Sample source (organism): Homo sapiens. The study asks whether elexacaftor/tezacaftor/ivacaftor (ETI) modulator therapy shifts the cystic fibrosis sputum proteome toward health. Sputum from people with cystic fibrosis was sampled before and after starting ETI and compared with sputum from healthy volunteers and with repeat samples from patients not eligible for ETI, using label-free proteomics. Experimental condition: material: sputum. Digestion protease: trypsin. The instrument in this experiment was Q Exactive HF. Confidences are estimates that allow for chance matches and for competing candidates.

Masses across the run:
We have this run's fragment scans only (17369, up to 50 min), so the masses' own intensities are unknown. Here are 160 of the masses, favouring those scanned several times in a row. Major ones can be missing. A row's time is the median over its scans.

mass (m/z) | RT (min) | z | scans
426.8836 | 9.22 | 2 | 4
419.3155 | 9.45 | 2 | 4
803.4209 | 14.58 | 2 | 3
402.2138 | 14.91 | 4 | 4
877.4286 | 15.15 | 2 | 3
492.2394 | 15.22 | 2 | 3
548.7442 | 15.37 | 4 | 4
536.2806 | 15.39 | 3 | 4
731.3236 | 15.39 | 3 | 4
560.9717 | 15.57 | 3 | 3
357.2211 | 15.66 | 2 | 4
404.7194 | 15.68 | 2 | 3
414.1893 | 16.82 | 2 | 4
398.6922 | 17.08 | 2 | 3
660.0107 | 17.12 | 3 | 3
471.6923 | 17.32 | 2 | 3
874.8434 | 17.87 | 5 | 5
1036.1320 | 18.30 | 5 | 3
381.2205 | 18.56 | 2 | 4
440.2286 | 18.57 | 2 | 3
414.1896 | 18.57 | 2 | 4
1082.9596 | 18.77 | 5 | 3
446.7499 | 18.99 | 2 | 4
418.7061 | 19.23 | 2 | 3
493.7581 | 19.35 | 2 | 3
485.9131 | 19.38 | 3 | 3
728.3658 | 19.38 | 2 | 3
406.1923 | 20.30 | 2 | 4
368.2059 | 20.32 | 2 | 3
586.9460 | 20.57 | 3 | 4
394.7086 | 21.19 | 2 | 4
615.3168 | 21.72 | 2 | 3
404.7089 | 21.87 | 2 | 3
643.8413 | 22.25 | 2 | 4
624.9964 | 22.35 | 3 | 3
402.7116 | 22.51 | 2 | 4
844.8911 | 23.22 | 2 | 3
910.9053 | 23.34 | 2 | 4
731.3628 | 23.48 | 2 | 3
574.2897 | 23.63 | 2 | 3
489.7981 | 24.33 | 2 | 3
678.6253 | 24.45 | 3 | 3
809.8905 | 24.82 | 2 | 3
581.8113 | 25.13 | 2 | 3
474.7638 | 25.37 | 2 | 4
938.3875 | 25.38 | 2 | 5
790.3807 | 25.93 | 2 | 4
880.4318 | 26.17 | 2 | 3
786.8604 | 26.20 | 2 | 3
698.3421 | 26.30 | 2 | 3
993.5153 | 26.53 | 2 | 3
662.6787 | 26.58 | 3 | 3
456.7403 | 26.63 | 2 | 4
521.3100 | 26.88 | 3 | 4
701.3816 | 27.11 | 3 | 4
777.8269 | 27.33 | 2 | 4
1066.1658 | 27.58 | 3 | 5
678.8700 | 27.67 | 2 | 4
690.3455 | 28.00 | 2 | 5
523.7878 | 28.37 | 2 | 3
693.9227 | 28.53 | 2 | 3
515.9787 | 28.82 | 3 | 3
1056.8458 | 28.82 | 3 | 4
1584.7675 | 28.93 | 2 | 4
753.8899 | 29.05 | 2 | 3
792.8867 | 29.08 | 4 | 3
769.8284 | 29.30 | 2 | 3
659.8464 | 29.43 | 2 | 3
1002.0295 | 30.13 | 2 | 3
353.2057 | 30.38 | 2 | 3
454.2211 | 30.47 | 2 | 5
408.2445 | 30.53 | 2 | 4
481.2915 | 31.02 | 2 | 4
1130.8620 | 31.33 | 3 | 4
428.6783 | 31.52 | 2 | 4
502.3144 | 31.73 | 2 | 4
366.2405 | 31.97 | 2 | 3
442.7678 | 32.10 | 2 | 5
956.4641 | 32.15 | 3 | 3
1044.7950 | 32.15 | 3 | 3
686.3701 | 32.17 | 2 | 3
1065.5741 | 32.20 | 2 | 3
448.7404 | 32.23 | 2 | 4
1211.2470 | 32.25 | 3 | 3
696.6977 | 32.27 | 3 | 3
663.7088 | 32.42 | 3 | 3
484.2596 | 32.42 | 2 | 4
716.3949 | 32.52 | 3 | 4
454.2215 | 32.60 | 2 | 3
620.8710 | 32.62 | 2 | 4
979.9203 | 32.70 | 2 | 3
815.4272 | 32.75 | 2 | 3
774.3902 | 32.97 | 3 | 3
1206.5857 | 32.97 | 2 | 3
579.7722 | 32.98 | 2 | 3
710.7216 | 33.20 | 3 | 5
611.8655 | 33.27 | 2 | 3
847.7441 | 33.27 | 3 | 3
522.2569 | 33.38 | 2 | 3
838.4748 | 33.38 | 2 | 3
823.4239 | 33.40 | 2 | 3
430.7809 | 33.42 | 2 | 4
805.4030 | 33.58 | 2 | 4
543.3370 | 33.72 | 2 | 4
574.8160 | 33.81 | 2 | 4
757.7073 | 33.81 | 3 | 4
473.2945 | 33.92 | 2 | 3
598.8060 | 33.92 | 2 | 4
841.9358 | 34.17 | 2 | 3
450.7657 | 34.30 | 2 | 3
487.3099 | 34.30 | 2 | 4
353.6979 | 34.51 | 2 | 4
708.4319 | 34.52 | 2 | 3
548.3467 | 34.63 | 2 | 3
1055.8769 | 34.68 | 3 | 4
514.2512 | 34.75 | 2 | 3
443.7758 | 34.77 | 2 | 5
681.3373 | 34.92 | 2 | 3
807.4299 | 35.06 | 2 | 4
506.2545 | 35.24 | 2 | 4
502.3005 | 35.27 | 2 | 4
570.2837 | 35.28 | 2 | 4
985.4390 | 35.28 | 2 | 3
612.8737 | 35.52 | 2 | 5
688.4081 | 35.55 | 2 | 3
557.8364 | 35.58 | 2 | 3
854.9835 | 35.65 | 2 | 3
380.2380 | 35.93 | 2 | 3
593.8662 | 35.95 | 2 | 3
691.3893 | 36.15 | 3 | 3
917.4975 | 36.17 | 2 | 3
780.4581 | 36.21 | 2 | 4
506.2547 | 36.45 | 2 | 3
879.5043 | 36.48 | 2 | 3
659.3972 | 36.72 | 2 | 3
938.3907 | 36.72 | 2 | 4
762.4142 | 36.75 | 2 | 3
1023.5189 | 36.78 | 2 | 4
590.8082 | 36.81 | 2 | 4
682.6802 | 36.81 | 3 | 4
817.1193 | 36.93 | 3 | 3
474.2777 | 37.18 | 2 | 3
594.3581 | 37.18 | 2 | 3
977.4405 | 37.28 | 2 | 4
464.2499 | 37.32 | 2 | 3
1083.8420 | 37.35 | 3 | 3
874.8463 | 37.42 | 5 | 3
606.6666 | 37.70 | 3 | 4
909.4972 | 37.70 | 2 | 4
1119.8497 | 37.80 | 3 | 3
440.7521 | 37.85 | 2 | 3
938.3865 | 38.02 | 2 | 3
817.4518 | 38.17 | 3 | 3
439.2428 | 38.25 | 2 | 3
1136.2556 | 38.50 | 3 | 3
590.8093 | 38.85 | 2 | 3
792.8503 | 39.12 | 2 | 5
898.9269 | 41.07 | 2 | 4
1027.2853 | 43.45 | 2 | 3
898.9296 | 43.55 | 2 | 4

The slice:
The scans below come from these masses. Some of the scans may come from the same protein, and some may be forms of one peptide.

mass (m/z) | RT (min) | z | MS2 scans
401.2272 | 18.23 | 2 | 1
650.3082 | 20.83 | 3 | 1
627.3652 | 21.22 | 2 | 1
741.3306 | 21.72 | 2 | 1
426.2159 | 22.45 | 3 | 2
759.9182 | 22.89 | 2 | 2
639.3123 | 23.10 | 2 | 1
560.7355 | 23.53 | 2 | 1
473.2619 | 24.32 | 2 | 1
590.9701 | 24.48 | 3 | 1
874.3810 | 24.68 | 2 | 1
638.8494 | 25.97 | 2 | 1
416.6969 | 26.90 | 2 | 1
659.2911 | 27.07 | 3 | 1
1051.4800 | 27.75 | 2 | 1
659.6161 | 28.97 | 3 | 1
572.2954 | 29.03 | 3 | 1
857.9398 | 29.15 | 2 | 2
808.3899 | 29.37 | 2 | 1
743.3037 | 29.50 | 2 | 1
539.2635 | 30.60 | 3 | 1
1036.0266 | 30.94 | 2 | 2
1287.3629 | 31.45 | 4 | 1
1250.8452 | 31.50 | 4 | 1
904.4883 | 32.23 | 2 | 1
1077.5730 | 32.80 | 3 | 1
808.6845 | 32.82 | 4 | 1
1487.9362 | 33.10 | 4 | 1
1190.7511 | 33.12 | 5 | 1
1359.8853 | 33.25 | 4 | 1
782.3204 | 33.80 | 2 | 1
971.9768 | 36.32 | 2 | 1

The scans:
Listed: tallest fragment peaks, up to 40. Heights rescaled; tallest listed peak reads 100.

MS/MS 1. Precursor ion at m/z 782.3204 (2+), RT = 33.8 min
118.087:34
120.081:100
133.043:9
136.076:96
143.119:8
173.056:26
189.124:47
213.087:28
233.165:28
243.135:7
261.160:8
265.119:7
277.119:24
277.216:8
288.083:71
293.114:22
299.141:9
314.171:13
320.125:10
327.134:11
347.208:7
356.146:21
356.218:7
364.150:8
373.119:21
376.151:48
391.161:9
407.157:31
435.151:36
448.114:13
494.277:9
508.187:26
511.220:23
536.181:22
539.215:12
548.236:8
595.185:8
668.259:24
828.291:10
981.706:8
Ranked matches:
1) DGDFIC(+57.02)PDYYEAV | very high, 99%
Source protein: Serine protease inhibitor Kazal-type 5 (SPINK5, Q9NQ38)
Interpreted peaks:
120.08  immonium F
136.08  immonium Y
288.08  b_3
376.15  int PDY
189.12  y_2
435.15  b_4
118.09  y_1
407.16  a_4
213.09  int PD
233.17  int FI-28
173.06  b_2
668.26  int PDYYE
536.18  int C(+57.02)PDY
293.11  int YE
373.12  int C(+57.02)PD
539.22  int PDYY
327.13  int YY
320.13  int GDF
299.14  int YY-28
133.04  immonium C(cam)
261.16  int FI
548.24  b_5
364.15  int YEA
265.12  int YE-28

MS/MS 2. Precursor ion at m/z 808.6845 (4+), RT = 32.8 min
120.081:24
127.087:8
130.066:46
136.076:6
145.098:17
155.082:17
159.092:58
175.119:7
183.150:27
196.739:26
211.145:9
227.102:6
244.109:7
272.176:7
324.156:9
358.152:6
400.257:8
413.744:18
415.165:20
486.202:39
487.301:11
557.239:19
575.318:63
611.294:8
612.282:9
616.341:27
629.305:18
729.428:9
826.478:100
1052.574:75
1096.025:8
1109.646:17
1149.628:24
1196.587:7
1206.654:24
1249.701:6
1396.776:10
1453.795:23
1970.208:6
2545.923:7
Ranked matches:
1) TAGWNVPIGTLRPFLNWTGPPEPIEAAVAR at M+1 | high, 90%
Source protein: Lactotransferrin (LTF, P02788)
Interpreted peaks:
826.48  y_8
1052.57  y_10
575.32  y_11^2+
159.09  immonium W
616.34  y_6
183.15  int PI-28
1149.63  y_11
120.08  immonium F
1206.65  y_12
413.74  y_8^2+
629.31  b_6
155.08  b_2-18
145.10  a_2
487.30  y_5
324.16  int PPE
211.15  int PI
729.43  y_7
612.28  b_6-17
611.29  b_6-18
244.11  int GW
175.12  y_1
358.15  int GWN
227.10  int PE

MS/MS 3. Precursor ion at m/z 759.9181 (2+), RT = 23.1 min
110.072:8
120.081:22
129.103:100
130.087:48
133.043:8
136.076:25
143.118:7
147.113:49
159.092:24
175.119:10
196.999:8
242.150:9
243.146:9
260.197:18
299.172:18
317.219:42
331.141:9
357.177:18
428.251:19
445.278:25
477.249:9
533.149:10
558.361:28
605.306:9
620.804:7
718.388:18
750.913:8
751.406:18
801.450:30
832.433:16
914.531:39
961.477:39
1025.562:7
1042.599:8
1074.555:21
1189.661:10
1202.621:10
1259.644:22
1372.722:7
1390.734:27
Ranked matches:
1) KGGSFQLNELQGLK | very high, 99%
Source protein: Lactotransferrin (LTF, P02788)
Interpreted peaks:
129.10  y_1-18
147.11  y_1
130.09  y_1-17
317.22  y_3
914.53  y_8
961.48  b_9
801.45  y_7
558.36  y_5
1390.73  y_13
445.28  y_4
1259.64  b_12
120.08  immonium F
1074.56  b_10
428.25  y_4-17
299.17  int LQG
718.39  b_7
751.41  prec-17^2+
357.18  int LNE
260.20  y_2
832.43  b_8
1189.66  y_10
1202.62  b_11
242.15  int QL
605.31  b_6
243.15  b_3
477.25  b_5
1042.60  y_9
750.91  prec-18^2+
1025.56  y_9-17
1372.72  b_13

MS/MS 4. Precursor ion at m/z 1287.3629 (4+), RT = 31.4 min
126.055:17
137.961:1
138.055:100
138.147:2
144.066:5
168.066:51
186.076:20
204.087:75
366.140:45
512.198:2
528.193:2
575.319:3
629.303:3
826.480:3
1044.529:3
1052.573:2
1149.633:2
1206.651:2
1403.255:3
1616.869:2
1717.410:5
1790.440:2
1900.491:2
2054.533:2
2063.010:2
Ranked matches: no confident match

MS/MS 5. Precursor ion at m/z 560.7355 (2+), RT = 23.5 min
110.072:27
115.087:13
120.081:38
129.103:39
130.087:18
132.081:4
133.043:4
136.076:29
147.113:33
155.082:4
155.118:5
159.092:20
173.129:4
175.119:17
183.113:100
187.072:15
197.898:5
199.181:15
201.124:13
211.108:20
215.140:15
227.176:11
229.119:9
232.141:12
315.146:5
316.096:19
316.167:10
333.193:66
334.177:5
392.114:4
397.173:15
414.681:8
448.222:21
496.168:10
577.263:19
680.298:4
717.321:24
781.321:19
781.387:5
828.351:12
Ranked matches:
1) (-17.03)-QVEGM(+15.99)EDWK | very high, 99%
Source protein: Zinc-alpha-2-glycoprotein (AZGP1, P25311)
Interpreted peaks:
183.11  a_2
333.19  y_2
129.10  y_1-18
147.11  y_1
717.32  y_6-64
448.22  y_3
211.11  b_2
159.09  immonium W
577.26  y_4
781.32  y_6
130.09  y_1-17
187.07  int EG
397.17  b_4
201.12  int VE-28
316.17  y_2-17
229.12  int VE
392.11  int M(+15.99)ED

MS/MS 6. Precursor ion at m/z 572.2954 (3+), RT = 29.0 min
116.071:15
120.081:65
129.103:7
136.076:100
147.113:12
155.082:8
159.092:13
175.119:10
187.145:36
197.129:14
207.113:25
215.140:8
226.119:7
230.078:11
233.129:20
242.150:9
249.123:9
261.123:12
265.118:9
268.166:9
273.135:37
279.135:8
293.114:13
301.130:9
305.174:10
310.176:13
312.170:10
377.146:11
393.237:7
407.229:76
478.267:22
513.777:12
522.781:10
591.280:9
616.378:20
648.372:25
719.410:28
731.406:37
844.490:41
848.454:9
Ranked matches:
1) TLDGGFIYEAGLAPYK | very high, 99%
Source protein: Lactotransferrin (LTF, P02788)
Interpreted peaks:
136.08  immonium Y
407.23  y_3
120.08  immonium F
187.15  a_2
719.41  y_7
648.37  y_6
478.27  y_4
233.13  int PY-28
197.13  b_2-18
310.18  y_2
293.11  int YE
261.12  int PY
147.11  y_1
230.08  int DGG
377.15  int DGGF
242.15  int AGL
265.12  int YE-28
848.45  y_8
591.28  b_6
215.14  b_2
129.10  y_1-18

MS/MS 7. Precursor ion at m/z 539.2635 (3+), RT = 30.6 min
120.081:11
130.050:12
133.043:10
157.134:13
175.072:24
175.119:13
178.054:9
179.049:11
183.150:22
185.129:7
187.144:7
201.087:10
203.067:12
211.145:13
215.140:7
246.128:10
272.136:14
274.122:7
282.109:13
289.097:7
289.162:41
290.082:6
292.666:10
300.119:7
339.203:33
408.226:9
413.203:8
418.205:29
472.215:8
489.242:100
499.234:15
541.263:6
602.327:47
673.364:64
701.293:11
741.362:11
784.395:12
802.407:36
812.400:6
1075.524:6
Ranked matches:
1) DSPIQC(+57.02)IQ(+0.98)AIAENR | very high, 99%
Source protein: Lactotransferrin (LTF, P02788)
Interpreted peaks:
489.24  y_4
673.36  y_6
602.33  y_5
289.16  y_2
802.41  y_7
339.20  int PIQ
418.21  y_3
175.07  a_2
183.15  int PI-28
499.23  int PIQC(+57.02)
272.14  y_2-17
157.13  int AI-28
175.12  y_1
282.11  b_3-18
211.15  int PI
203.07  b_2
784.40  y_7-18
701.29  b_6
741.36  int PIQC(+57.02)IQ(+0.98)
246.13  int C(+57.02)I-28
133.04  immonium C(cam)
201.09  int Q(+0.98)A
472.22  y_4-17
413.20  b_4
300.12  b_3
185.13  int AI
289.10  int QC(+57.02)
274.12  int C(+57.02)I
1075.52  y_9
541.26  b_5

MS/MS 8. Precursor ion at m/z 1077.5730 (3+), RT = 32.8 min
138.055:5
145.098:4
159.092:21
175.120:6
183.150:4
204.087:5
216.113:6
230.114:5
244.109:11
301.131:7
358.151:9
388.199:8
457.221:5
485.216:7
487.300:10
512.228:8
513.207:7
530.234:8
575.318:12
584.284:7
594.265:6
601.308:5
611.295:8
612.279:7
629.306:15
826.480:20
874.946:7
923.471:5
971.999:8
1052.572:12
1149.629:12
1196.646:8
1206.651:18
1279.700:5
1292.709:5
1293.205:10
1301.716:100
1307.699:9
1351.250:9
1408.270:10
Ranked matches:
1) TAGWNVPIGTLRPFLNWTGPPEPIEAAVAR | high, 90%
Source protein: Lactotransferrin (LTF, P02788)
Interpreted peaks:
1301.72  y_24^2+
159.09  immonium W
826.48  y_8
1206.65  y_12
629.31  b_6
1149.63  y_11
575.32  y_11^2+
1052.57  y_10
244.11  int GW
1408.27  y_26^2+
487.30  y_5
1293.21  y_24-17^2+
358.15  int GWN
1307.70  y_13
1351.25  y_25^2+
1196.65  y_22^2+
611.30  b_6-18
512.23  b_5-18
530.23  b_5
301.13  int WN
612.28  b_6-17
513.21  b_5-17
175.12  y_1
216.11  int GW-28
457.22  int GWNV
601.31  a_6
1292.71  y_24-18^2+
230.11  b_3
145.10  a_2

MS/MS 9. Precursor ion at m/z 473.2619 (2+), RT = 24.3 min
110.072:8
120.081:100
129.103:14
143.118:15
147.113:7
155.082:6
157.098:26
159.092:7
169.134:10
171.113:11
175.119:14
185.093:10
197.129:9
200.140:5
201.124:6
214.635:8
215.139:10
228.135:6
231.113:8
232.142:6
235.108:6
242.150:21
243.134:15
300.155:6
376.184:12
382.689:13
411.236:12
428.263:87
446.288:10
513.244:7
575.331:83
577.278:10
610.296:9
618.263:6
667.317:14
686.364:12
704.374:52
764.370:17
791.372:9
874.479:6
Ranked matches: no confident match

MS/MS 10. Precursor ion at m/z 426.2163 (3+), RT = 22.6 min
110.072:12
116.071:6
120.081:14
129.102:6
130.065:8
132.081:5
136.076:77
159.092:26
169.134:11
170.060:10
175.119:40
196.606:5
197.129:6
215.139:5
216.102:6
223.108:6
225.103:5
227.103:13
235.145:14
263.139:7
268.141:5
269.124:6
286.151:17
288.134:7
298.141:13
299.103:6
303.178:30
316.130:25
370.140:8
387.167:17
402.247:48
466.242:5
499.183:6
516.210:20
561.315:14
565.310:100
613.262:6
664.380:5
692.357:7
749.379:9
Ranked matches:
1) WEAEPVYVQR | very high, 99%
Source protein: Zinc-alpha-2-glycoprotein (AZGP1, P25311)
Interpreted peaks:
565.31  y_4
136.08  immonium Y
402.25  y_3
175.12  y_1
303.18  y_2
159.09  immonium W
316.13  b_2
516.21  b_4
286.15  y_2-17
387.17  b_3
235.15  int VY-28
227.10  int EP
298.14  int AEP
169.13  int PV-28
263.14  int VY
288.13  a_2
197.13  int PV
613.26  b_5
664.38  y_5

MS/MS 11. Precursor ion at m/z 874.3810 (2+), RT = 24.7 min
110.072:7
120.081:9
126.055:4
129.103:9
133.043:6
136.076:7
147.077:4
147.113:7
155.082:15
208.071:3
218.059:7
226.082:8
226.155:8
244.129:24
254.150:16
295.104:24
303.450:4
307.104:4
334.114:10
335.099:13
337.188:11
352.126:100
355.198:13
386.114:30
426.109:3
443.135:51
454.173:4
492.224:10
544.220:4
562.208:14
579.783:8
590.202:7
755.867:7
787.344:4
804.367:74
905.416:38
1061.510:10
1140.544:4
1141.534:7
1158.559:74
Ranked matches:
1) (-17.03)-QNC(+57.02)GFPGVTPSQC(+57.02)ANK | very high, 99%
Source protein: Trefoil factor 1 (TFF1, P04155)
Interpreted peaks:
1158.56  y_11
804.37  y_7
443.14  b_4
905.42  y_8
386.11  b_3
244.13  y_2-17
254.15  int PGV
155.08  int PG
562.21  a_5
355.20  int PGVT
492.22  y_4
1061.51  y_10
129.10  y_1-18
120.08  immonium F
579.78  y_11^2+
226.08  b_2
1141.53  y_11-17
147.11  y_1
218.06  int C(+57.02)G
590.20  b_5
133.04  immonium C(cam)
544.22  int PSQC(+57.02)A
1140.54  y_11-18
787.34  y_7-17
208.07  b_2-18
426.11  b_4-17

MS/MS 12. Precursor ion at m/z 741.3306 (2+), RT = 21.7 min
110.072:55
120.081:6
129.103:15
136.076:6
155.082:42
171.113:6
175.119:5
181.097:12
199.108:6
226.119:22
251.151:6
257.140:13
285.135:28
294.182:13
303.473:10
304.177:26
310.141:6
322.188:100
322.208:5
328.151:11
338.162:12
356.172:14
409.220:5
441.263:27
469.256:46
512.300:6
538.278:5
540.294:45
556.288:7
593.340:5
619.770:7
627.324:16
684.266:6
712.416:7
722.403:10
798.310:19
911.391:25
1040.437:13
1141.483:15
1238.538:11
Ranked matches:
1) ATAPTELNC(+57.02)DDFK | very high, 98%
Source protein: Serine protease inhibitor Kazal-type 5 (SPINK5, Q9NQ38)
Interpreted peaks:
155.08  b_2-18
911.39  y_7
226.12  b_3-18
798.31  y_6
129.10  y_1-18
1141.48  y_9
1040.44  y_8
294.18  y_2
328.15  int PTE
1238.54  y_10
619.77  y_10^2+
120.08  immonium F
310.14  int PTE-18
684.27  y_5

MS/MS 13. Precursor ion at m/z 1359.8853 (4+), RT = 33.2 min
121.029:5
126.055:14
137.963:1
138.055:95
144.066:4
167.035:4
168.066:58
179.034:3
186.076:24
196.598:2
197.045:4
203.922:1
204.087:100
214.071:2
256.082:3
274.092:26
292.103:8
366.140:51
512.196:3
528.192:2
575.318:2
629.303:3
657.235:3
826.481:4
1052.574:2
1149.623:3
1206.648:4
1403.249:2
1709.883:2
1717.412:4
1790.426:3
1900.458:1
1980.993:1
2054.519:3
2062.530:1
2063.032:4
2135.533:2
Ranked matches: no reliable match

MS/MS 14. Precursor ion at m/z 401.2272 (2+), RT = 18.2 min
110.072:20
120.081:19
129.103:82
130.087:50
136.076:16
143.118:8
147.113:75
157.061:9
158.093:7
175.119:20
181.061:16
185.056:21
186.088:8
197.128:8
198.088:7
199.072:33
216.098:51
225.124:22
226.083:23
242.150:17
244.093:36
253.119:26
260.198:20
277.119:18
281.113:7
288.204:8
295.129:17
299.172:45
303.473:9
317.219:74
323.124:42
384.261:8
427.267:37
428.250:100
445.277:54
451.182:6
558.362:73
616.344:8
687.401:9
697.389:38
Against scan 3, the neutral mass is about 717.38 Da lighter. Recurring here: scan 3's y_1, y_2, y_3, y_4 and y_5. Shifted by that mass: scan 3's b_9 to 244.09 (b_2 here).
Ranked matches:
1) NELQGLK | very high, 99%
Source protein: Lactotransferrin (LTF, P02788)
Interpreted peaks:
428.25  y_4-17
129.10  y_1-18
147.11  y_1
317.22  y_3
558.36  y_5
445.28  y_4
216.10  a_2
130.09  y_1-17
299.17  int LQG
427.27  y_4-18
244.09  b_2
226.08  b_2-18
260.20  y_2
242.15  int LQ
687.40  y_6
186.09  int QG
158.09  int QG-28

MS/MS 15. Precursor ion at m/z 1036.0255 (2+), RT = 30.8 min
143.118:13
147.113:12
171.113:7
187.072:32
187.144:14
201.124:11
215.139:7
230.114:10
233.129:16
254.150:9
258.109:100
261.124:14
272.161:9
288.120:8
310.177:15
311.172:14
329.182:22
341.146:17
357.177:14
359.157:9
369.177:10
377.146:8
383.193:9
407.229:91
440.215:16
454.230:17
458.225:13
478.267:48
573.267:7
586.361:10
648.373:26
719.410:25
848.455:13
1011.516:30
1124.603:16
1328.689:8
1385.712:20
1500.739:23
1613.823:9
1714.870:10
Against scan 6, this peptide measures about 356.17 Da heavier. Shared peaks include that scan's y_1, y_2, y_3, y_4, y_6, y_7 and y_8.
Ranked matches:
1) ADAVTLDGGFIYEAGLAPYK | very high, 99%
Source protein: Lactotransferrin (LTF, P02788)
Interpreted peaks:
258.11  b_3
407.23  y_3
478.27  y_4
187.07  b_2
1011.52  y_9
648.37  y_6
719.41  y_7
1500.74  y_14
329.18  a_4
1385.71  y_13
440.22  b_5-18
233.13  int PY-28
1124.60  y_10
310.18  y_2
187.14  int TL-28
357.18  b_4
261.12  int PY
143.12  int AV-28
458.23  b_5
848.46  y_8
147.11  y_1
201.12  int VT
230.11  a_3
1714.87  y_16
1613.82  y_15
272.16  int AVT
254.15  int AVT-18
377.15  int DGGF
1328.69  y_12
215.14  int TL
171.11  int AV

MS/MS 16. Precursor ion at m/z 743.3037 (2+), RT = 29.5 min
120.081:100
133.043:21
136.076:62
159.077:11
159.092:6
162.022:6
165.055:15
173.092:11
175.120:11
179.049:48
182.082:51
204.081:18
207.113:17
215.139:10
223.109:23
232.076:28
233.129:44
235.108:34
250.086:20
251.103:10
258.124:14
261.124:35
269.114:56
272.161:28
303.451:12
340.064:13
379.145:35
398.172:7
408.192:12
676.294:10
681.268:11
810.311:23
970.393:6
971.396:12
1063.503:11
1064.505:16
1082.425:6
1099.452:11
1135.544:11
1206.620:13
Ranked matches:
1) C(+57.02)AFSSQEPYFSY | very high, 99%
Source protein: Lactotransferrin (LTF, P02788)
Interpreted peaks:
120.08  immonium F
136.08  immonium Y
269.11  y_2
182.08  y_1
233.13  int PY-28
261.12  int PY
379.15  b_3
235.11  int FS
232.08  b_2
810.31  b_7
133.04  a_1
204.08  a_2
207.11  int FS-28
408.19  int PYF
681.27  b_6
251.10  y_2-18
676.29  y_5
398.17  y_3-18

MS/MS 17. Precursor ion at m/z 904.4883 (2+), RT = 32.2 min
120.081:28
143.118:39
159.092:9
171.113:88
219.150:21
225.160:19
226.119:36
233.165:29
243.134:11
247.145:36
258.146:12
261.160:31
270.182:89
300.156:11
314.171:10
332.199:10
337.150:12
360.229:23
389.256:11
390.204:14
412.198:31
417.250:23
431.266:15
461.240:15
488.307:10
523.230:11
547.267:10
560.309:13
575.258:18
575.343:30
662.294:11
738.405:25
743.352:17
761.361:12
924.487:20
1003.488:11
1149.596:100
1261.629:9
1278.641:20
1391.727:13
Ranked matches:
1) AVVFLEPQWYSVLEK | very high, 99%
Source protein: Low affinity immunoglobulin gamma Fc region receptor III-B (FCGR3B, O75015)
Interpreted peaks:
1149.60  y_9
270.18  b_3
171.11  b_2
143.12  a_2
226.12  int PQ
247.15  int VF
412.20  int PQW
261.16  int FL
575.34  y_5
233.17  int FL-28
120.08  immonium F
738.41  y_6
360.23  int VFL
417.25  b_4
219.15  int VF-28
924.49  y_7
1278.64  y_10
390.20  int FLE
1391.73  y_11
258.15  y_2-18
761.36  int PQWYSV
662.29  int PQWYS
243.13  int LE
389.26  a_4
488.31  y_4
159.09  immonium W

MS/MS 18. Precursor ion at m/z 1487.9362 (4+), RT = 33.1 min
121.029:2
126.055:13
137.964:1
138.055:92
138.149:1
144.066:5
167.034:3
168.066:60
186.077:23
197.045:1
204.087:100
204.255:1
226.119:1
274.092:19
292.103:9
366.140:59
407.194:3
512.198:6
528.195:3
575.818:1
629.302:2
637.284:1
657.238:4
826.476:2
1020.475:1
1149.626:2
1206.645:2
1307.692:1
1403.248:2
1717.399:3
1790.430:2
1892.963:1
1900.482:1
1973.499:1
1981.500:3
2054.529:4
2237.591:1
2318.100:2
Ranked matches: no peptide assigned

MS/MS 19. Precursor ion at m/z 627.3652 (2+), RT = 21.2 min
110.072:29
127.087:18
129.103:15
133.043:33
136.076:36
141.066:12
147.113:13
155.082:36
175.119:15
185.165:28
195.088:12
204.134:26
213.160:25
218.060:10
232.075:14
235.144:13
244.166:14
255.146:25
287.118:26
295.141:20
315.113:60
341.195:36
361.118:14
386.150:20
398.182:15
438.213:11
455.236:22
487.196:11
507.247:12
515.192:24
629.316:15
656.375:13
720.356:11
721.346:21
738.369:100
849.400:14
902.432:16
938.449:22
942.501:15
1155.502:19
Ranked matches:
1) LVVTNAAGGLNPK | high, 85%
2) another sequence or form | very low, 15%
Source protein: Purine nucleoside phosphorylase (PNP, P00491)
Interpreted peaks:
185.17  a_2
213.16  b_2
942.50  y_10
129.10  y_1-18
244.17  y_2
656.38  y_7
147.11  y_1

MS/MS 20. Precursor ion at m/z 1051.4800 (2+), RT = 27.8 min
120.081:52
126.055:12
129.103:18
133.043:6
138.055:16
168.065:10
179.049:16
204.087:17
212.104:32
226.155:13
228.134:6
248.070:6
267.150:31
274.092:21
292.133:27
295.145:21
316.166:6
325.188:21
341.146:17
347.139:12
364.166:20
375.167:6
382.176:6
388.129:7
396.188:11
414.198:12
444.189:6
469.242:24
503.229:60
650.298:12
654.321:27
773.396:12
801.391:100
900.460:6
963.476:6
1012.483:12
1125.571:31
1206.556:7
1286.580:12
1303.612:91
Ranked matches:
1) FFSASC(+57.02)VPGADKGQFPNLC(+57.02) | very high, 99%
Source protein: Lactotransferrin (LTF, P02788)
Interpreted peaks:
1303.61  y_12
503.23  y_4
120.08  immonium F
212.10  int PN
267.15  a_2
292.13  y_2
469.24  int PGADK
325.19  int PNL
295.15  b_2
364.17  b_3-18
341.15  int PGAD
179.05  y_1
650.30  y_5
347.14  int SC(+57.02)V
1286.58  y_12-17
1206.56  y_11
444.19  int SC(+57.02)VP
382.18  b_3
133.04  immonium C(cam)
228.13  int NL
963.48  y_8
248.07  int SC(+57.02)

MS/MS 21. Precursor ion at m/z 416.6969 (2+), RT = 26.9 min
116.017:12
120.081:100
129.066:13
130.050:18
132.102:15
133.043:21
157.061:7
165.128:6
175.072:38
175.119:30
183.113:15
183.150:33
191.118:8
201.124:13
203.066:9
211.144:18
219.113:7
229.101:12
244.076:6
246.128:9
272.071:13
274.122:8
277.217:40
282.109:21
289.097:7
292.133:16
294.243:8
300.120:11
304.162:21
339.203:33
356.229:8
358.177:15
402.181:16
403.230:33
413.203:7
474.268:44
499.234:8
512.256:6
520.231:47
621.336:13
Relative to scan 7, the neutral mass is about 783.39 Da lighter. The peaks in common include that scan's b_2, b_3 and b_4. Moved by the same mass: scan 7's y_9 to 292.13 (y_2 here).
Ranked matches:
1) DSPIQC(+57.02)I | high, 85%
2) another sequence or form | very low, 15%
Source protein: Lactotransferrin (LTF, P02788)
Interpreted peaks:
175.07  a_2
133.04  immonium C(cam)
282.11  b_3-18
292.13  y_2
402.18  y_3-18
132.10  y_1
300.12  b_3
203.07  b_2
274.12  y_2-18
413.20  b_4

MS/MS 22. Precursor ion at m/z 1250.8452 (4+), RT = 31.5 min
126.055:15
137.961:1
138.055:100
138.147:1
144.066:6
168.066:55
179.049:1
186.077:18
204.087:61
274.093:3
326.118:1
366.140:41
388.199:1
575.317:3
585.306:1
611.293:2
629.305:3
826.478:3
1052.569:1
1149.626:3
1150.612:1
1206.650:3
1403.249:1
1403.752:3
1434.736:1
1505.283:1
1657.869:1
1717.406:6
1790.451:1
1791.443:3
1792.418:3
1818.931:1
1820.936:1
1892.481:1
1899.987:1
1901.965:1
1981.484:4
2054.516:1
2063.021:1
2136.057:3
Ranked matches: no confident match

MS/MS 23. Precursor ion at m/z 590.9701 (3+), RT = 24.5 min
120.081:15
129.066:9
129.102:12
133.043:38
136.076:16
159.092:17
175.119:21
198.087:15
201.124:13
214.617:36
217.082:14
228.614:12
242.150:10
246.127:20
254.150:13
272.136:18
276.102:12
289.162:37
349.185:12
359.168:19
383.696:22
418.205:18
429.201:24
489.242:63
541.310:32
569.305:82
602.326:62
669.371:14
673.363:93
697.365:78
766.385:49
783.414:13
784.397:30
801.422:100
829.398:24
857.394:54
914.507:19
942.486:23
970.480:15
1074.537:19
Relative to scan 7, this peptide measures about 155.12 Da heavier. The peaks in common include that scan's y_1, y_2, y_3, y_4, y_5 and y_6.
Ranked matches:
1) RDSPIQC(+57.02)IQAIAENR | very high, 99%
Source protein: Lactotransferrin (LTF, P02788)
Interpreted peaks:
801.42  y_7
673.36  y_6
569.31  b_5
697.37  b_6
489.24  y_4
602.33  y_5
857.39  b_7
133.04  immonium C(cam)
289.16  y_2
541.31  a_5
784.40  y_7-17
429.20  b_7^2+
829.40  a_7
942.49  a_8
175.12  y_1
914.51  y_8
359.17  b_3
1074.54  y_9
272.14  b_2
418.21  y_3
970.48  b_8
669.37  a_6
783.41  y_7-18
228.61  b_4^2+
349.19  b_6^2+
242.15  int IQ

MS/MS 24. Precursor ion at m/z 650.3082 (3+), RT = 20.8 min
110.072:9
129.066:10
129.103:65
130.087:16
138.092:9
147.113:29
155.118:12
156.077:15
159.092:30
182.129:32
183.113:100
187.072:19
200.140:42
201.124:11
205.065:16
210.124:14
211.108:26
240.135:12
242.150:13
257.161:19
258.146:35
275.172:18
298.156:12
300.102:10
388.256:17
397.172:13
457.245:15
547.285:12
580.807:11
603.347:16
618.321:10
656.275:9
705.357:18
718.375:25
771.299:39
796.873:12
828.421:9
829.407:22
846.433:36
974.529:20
Ranked matches:
1) QVEGMEDWKQDSQLQK | very high, 99%
Source protein: Zinc-alpha-2-glycoprotein (AZGP1, P25311)
Interpreted peaks:
129.10  y_1-18
200.14  a_2
771.30  b_7-18
846.43  y_7
258.15  y_2-17
159.09  immonium W
147.11  y_1
211.11  b_2-17
718.38  y_6
829.41  y_7-17
974.53  y_8
187.07  int EG
257.16  y_2-18
275.17  y_2
388.26  y_3
603.35  y_5
130.09  y_1-17
457.25  int SQLQ
210.12  b_2-18
397.17  b_4-17
242.15  int QL
796.87  y_13^2+
580.81  y_9^2+
656.28  b_6-18
828.42  y_7-18
138.09  y_2^2+

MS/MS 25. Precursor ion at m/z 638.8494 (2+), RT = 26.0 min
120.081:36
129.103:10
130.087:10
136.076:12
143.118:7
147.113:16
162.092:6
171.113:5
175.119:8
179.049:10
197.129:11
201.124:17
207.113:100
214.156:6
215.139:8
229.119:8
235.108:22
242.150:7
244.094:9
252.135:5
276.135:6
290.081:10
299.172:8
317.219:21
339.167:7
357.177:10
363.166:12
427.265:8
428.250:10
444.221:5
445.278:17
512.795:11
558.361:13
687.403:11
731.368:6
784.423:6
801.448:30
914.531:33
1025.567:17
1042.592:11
Compared with scan 3, this peptide measures about 242.14 Da lighter. Shared peaks include scan 3's y_1, y_3, y_4, y_5, y_7, y_8 and y_9. Moved by the same mass: scan 3's b_5 to 235.11 (b_2 here), b_6 to 363.17 (b_3 here).
Ranked matches:
1) SFQLNELQGLK | very high, 99%
Source protein: Lactotransferrin (LTF, P02788)
Interpreted peaks:
207.11  a_2
120.08  immonium F
914.53  y_8
801.45  y_7
235.11  b_2
317.22  y_3
1025.57  y_9-17
445.28  y_4
147.11  y_1
558.36  y_5
363.17  b_3
687.40  y_6
512.80  y_9-18^2+
1042.59  y_9
130.09  y_1-17
357.18  int LNE
129.10  y_1-18
428.25  y_4-17
244.09  int NE
427.27  y_4-18
299.17  int LQG
339.17  int LNE-18
242.15  int QL
143.12  int GL-28
214.16  int QL-28
276.14  int FQ
784.42  y_7-17
171.11  int GL

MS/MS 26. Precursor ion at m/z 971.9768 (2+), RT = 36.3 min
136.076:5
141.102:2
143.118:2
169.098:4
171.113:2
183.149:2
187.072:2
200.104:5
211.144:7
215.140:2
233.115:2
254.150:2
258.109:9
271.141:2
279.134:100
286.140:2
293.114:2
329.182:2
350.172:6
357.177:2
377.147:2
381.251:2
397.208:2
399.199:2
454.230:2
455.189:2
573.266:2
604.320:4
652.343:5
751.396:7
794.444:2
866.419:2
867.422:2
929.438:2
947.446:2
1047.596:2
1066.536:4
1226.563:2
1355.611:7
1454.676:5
Against scan 15, this peptide measures about 128.10 Da lighter. Recurring here: that scan's b_2, b_3 and b_4. Shifted by that mass: scan 15's y_3 to 279.13 (y_2 here), y_4 to 350.17 (y_3 here).
Ranked matches:
1) ADAVTLDGGFIYEAGLAPY | high, 90%
Source protein: Lactotransferrin (LTF, P02788)
Interpreted peaks:
279.13  y_2
258.11  b_3
350.17  y_3
136.08  immonium Y
169.10  int AP
141.10  int AP-28
293.11  int YE
187.07  b_2
947.45  b_10
377.15  int DGGF
329.18  a_4
357.18  b_4
929.44  b_10-18
215.14  int TL
171.11  int AV
286.14  int DAV
143.12  int AV-28

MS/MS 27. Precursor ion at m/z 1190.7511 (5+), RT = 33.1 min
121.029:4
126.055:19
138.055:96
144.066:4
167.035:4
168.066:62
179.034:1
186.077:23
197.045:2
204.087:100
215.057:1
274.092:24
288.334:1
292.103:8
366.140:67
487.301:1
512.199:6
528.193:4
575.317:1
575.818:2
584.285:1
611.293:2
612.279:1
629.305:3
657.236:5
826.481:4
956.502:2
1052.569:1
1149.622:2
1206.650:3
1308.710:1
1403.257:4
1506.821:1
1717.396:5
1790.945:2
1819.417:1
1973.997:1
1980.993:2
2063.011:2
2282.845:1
Ranked matches:
1) TAGWNVPIGTLRPFLNWTGPPEPIEAAVAR, glycosylated (about 2718 Da of glycan, composition uncertain), taking the precursor as the M+1 isotope peak | high, 90%
Source protein: Lactotransferrin (LTF, P02788)
Interpreted peaks:
204.09  oxonium HexNAc
138.06  oxonium HexNAc fragment
366.14  oxonium HexHexNAc
168.07  oxonium HexNAc-2H2O
186.08  oxonium HexNAc-H2O
1717.40  Y1^2+
826.48  y_8
144.07  oxonium HexNAc fragment
528.19  oxonium Hex2HexNAc
629.31  b_6
1206.65  y_12
575.82  y_11^2+ 13C
1980.99  Y4^2+
611.29  b_6-18
1149.62  y_11
575.32  y_11^2+
612.28  b_6-17
487.30  y_5
1052.57  y_10

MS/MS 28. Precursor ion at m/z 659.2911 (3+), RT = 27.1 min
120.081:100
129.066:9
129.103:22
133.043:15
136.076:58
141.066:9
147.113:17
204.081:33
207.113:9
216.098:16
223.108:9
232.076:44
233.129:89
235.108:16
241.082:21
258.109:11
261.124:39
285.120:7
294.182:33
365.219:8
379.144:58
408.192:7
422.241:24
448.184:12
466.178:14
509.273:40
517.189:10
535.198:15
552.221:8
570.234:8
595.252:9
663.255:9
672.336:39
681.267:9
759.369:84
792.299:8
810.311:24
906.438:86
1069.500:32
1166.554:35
Compared with scan 16, this peptide measures about 490.26 Da heavier. Recurring here: scan 16's b_2, b_3, b_6 and b_7. Moved by the same mass: that scan's y_1 to 672.34 (y_6 here), y_2 to 759.37 (y_7 here), y_5 to 1166.55 (y_10 here).
Ranked matches:
1) C(+57.02)AFSSQEPYFSYSGAFK | very high, 99%
Source protein: Lactotransferrin (LTF, P02788)
Interpreted peaks:
120.08  immonium F
233.13  int PY-28
906.44  y_8
759.37  y_7
379.14  b_3
136.08  immonium Y
232.08  b_2
509.27  y_5
261.12  int PY
672.34  y_6
1166.55  y_10
294.18  y_2
204.08  a_2
1069.50  y_9
810.31  b_7
422.24  y_4
129.10  y_1-18
147.11  y_1
216.10  int SQ
235.11  int FS
535.20  b_5-18
133.04  a_1
466.18  b_4
258.11  int QE
129.07  int GA
681.27  b_6
663.26  b_6-18
207.11  int FS-28
365.22  y_3
792.30  b_7-18
408.19  int PYF

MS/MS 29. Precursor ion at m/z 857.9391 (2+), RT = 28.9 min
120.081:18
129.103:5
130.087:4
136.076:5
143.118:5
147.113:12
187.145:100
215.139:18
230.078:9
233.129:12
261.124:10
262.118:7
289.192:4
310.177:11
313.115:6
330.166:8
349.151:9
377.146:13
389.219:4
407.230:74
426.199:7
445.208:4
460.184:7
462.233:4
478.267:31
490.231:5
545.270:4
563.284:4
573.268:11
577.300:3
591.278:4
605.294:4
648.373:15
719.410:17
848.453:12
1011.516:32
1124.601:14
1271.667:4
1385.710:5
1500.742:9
The same neutral mass as scan 6, in a different charge state and at about the same time. The peaks in common include that scan's b_6, y_1, y_2, y_3, y_4, y_6, y_7 and y_8.
Ranked matches:
1) TLDGGFIYEAGLAPYK | very high, 99%
Source protein: Lactotransferrin (LTF, P02788)
Interpreted peaks:
187.15  a_2
407.23  y_3
1011.52  y_9
478.27  y_4
215.14  b_2
120.08  immonium F
719.41  y_7
648.37  y_6
1124.60  y_10
377.15  int DGGF
233.13  int PY-28
147.11  y_1
848.45  y_8
573.27  b_6-18
310.18  y_2
261.12  int PY
230.08  int DGG
1500.74  y_14
330.17  b_3
262.12  int GGF
426.20  b_5-18
1385.71  y_13
136.08  immonium Y
129.10  y_1-18
1271.67  y_11
563.28  a_6
389.22  y_3-18
130.09  y_1-17
591.28  b_6

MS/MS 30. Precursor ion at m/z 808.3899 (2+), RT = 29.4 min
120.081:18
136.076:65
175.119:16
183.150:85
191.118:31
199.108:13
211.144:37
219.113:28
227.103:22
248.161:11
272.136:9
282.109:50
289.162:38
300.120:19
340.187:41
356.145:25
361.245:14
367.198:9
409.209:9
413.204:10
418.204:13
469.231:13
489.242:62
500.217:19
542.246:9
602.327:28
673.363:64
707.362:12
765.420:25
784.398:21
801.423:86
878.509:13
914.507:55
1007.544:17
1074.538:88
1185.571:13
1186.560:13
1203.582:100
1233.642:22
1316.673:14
The same neutral mass as scan 7, in a different charge state. A modification may sit on another residue here, which would move the fragments between the two sites. The peaks in common include that scan's b_3, b_4, y_1, y_2, y_3, y_4, y_5 and y_6.
Ranked matches:
1) DSPIQ(+0.98)C(+57.02)IQAIAENR | very high, 99%
Source protein: Lactotransferrin (LTF, P02788)
Interpreted peaks:
1203.58  y_10
1074.54  y_9
801.42  y_7
183.15  int PI-28
673.36  y_6
489.24  y_4
914.51  y_8
282.11  b_3-18
340.19  int PIQ(+0.98)
289.16  y_2
211.14  int PI
602.33  y_5
784.40  y_7-17
500.22  int PIQ(+0.98)C(+57.02)
300.12  b_3
175.12  y_1
1316.67  y_11
1185.57  y_10-18
418.20  y_3
1186.56  y_10-17
707.36  y_12^2+
413.20  b_4
542.25  b_5
272.14  y_2-17

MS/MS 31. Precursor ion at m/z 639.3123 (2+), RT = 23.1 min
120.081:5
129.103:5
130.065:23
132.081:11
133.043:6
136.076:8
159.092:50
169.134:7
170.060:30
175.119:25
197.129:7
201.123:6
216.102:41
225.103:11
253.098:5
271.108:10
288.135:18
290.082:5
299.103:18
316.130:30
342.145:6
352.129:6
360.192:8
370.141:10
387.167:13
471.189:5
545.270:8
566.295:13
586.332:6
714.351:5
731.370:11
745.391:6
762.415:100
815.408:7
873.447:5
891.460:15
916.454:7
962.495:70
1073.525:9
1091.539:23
Compared with scan 10, this peptide measures about 0.98 Da heavier. Shared peaks include that scan's b_2, b_3 and y_1. Moved by the same mass: scan 10's y_4 to 566.30.
Ranked matches:
1) WEAEPVYVQ(+0.98)R | high, 95%
Source protein: Zinc-alpha-2-glycoprotein (AZGP1, P25311)
Interpreted peaks:
762.42  y_6
962.50  y_8
159.09  immonium W
316.13  b_2
175.12  y_1
1091.54  y_9
288.14  a_2
891.46  y_7
387.17  b_3
566.30  y_4
1073.53  y_9-18
360.19  int PVY
136.08  immonium Y
169.13  int PV-28
197.13  int PV
745.39  y_6-17
873.45  y_7-18

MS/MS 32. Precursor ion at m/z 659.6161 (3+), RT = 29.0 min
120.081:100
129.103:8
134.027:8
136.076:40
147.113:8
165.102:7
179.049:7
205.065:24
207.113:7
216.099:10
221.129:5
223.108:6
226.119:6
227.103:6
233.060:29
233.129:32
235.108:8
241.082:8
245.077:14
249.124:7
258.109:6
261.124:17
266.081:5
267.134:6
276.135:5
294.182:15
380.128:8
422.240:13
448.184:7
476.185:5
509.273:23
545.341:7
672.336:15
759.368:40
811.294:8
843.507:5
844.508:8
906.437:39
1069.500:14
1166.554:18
Ranked matches: no confident match

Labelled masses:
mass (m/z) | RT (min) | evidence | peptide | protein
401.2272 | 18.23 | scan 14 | NELQGLK | LTF
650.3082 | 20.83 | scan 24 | QVEGMEDWKQDSQLQK | AZGP1
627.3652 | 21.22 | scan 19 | LVVTNAAGGLNPK | PNP
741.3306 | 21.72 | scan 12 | ATAPTELNC(+57.02)DDFK | SPINK5
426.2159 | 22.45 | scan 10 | WEAEPVYVQR | AZGP1
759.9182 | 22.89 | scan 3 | KGGSFQLNELQGLK | LTF
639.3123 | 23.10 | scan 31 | WEAEPVYVQ(+0.98)R | AZGP1
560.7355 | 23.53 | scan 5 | (-17.03)-QVEGM(+15.99)EDWK | AZGP1
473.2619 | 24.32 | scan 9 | unlabelled | -
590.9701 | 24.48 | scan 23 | RDSPIQC(+57.02)IQAIAENR | LTF
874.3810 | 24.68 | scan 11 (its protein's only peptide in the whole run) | (-17.03)-QNC(+57.02)GFPGVTPSQC(+57.02)ANK | TFF1 (rests on one peptide)
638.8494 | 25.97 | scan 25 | SFQLNELQGLK | LTF
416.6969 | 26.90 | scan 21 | DSPIQC(+57.02)I | LTF
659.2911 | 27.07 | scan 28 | C(+57.02)AFSSQEPYFSYSGAFK | LTF
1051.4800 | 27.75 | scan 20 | FFSASC(+57.02)VPGADKGQFPNLC(+57.02) | LTF
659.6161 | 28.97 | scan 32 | unlabelled | -
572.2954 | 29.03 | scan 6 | TLDGGFIYEAGLAPYK | LTF
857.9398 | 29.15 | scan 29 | TLDGGFIYEAGLAPYK | LTF
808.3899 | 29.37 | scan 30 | DSPIQ(+0.98)C(+57.02)IQAIAENR | LTF
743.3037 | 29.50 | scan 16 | C(+57.02)AFSSQEPYFSY | LTF
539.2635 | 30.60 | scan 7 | DSPIQC(+57.02)IQ(+0.98)AIAENR | LTF
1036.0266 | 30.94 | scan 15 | ADAVTLDGGFIYEAGLAPYK | LTF
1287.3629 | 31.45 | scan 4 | unlabelled | -
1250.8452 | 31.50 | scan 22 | unlabelled | -
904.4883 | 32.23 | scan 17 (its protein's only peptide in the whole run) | AVVFLEPQWYSVLEK | FCGR3B (rests on one peptide)
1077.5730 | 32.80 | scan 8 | TAGWNVPIGTLRPFLNWTGPPEPIEAAVAR | LTF
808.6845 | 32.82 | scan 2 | TAGWNVPIGTLRPFLNWTGPPEPIEAAVAR at M+1 | LTF
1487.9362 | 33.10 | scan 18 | unlabelled | -
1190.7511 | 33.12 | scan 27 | TAGWNVPIGTLRPFLNWTGPPEPIEAAVAR with an N-glycan of about 2718 Da, composition not settled, taking the precursor as the M+1 isotope peak | LTF
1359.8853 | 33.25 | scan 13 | unlabelled | -
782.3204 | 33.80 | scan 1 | DGDFIC(+57.02)PDYYEAV | SPINK5
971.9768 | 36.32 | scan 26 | ADAVTLDGGFIYEAGLAPY | LTF

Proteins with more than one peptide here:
- Scans 1 and 12: 2 peptides of Serine protease inhibitor Kazal-type 5 (SPINK5, Q9NQ38). These scans cover residues 89-101 and 106-118 of its 1064 residues.
- Scans 2, 3, 6, 7, 8, 14, 15, 16, 20, 21, 23, 25, 26, 27, 28, 29 and 30: 13 peptides of Lactotransferrin (LTF, P02788). These scans cover residues 58-92, 119-132, 141-189 and 200-216 of its 710 residues.
- Scans 5, 10, 24 and 31: 3 peptides of Zinc-alpha-2-glycoprotein (AZGP1, P25311). These scans cover residues 76-91 and 168-177 of its 298 residues.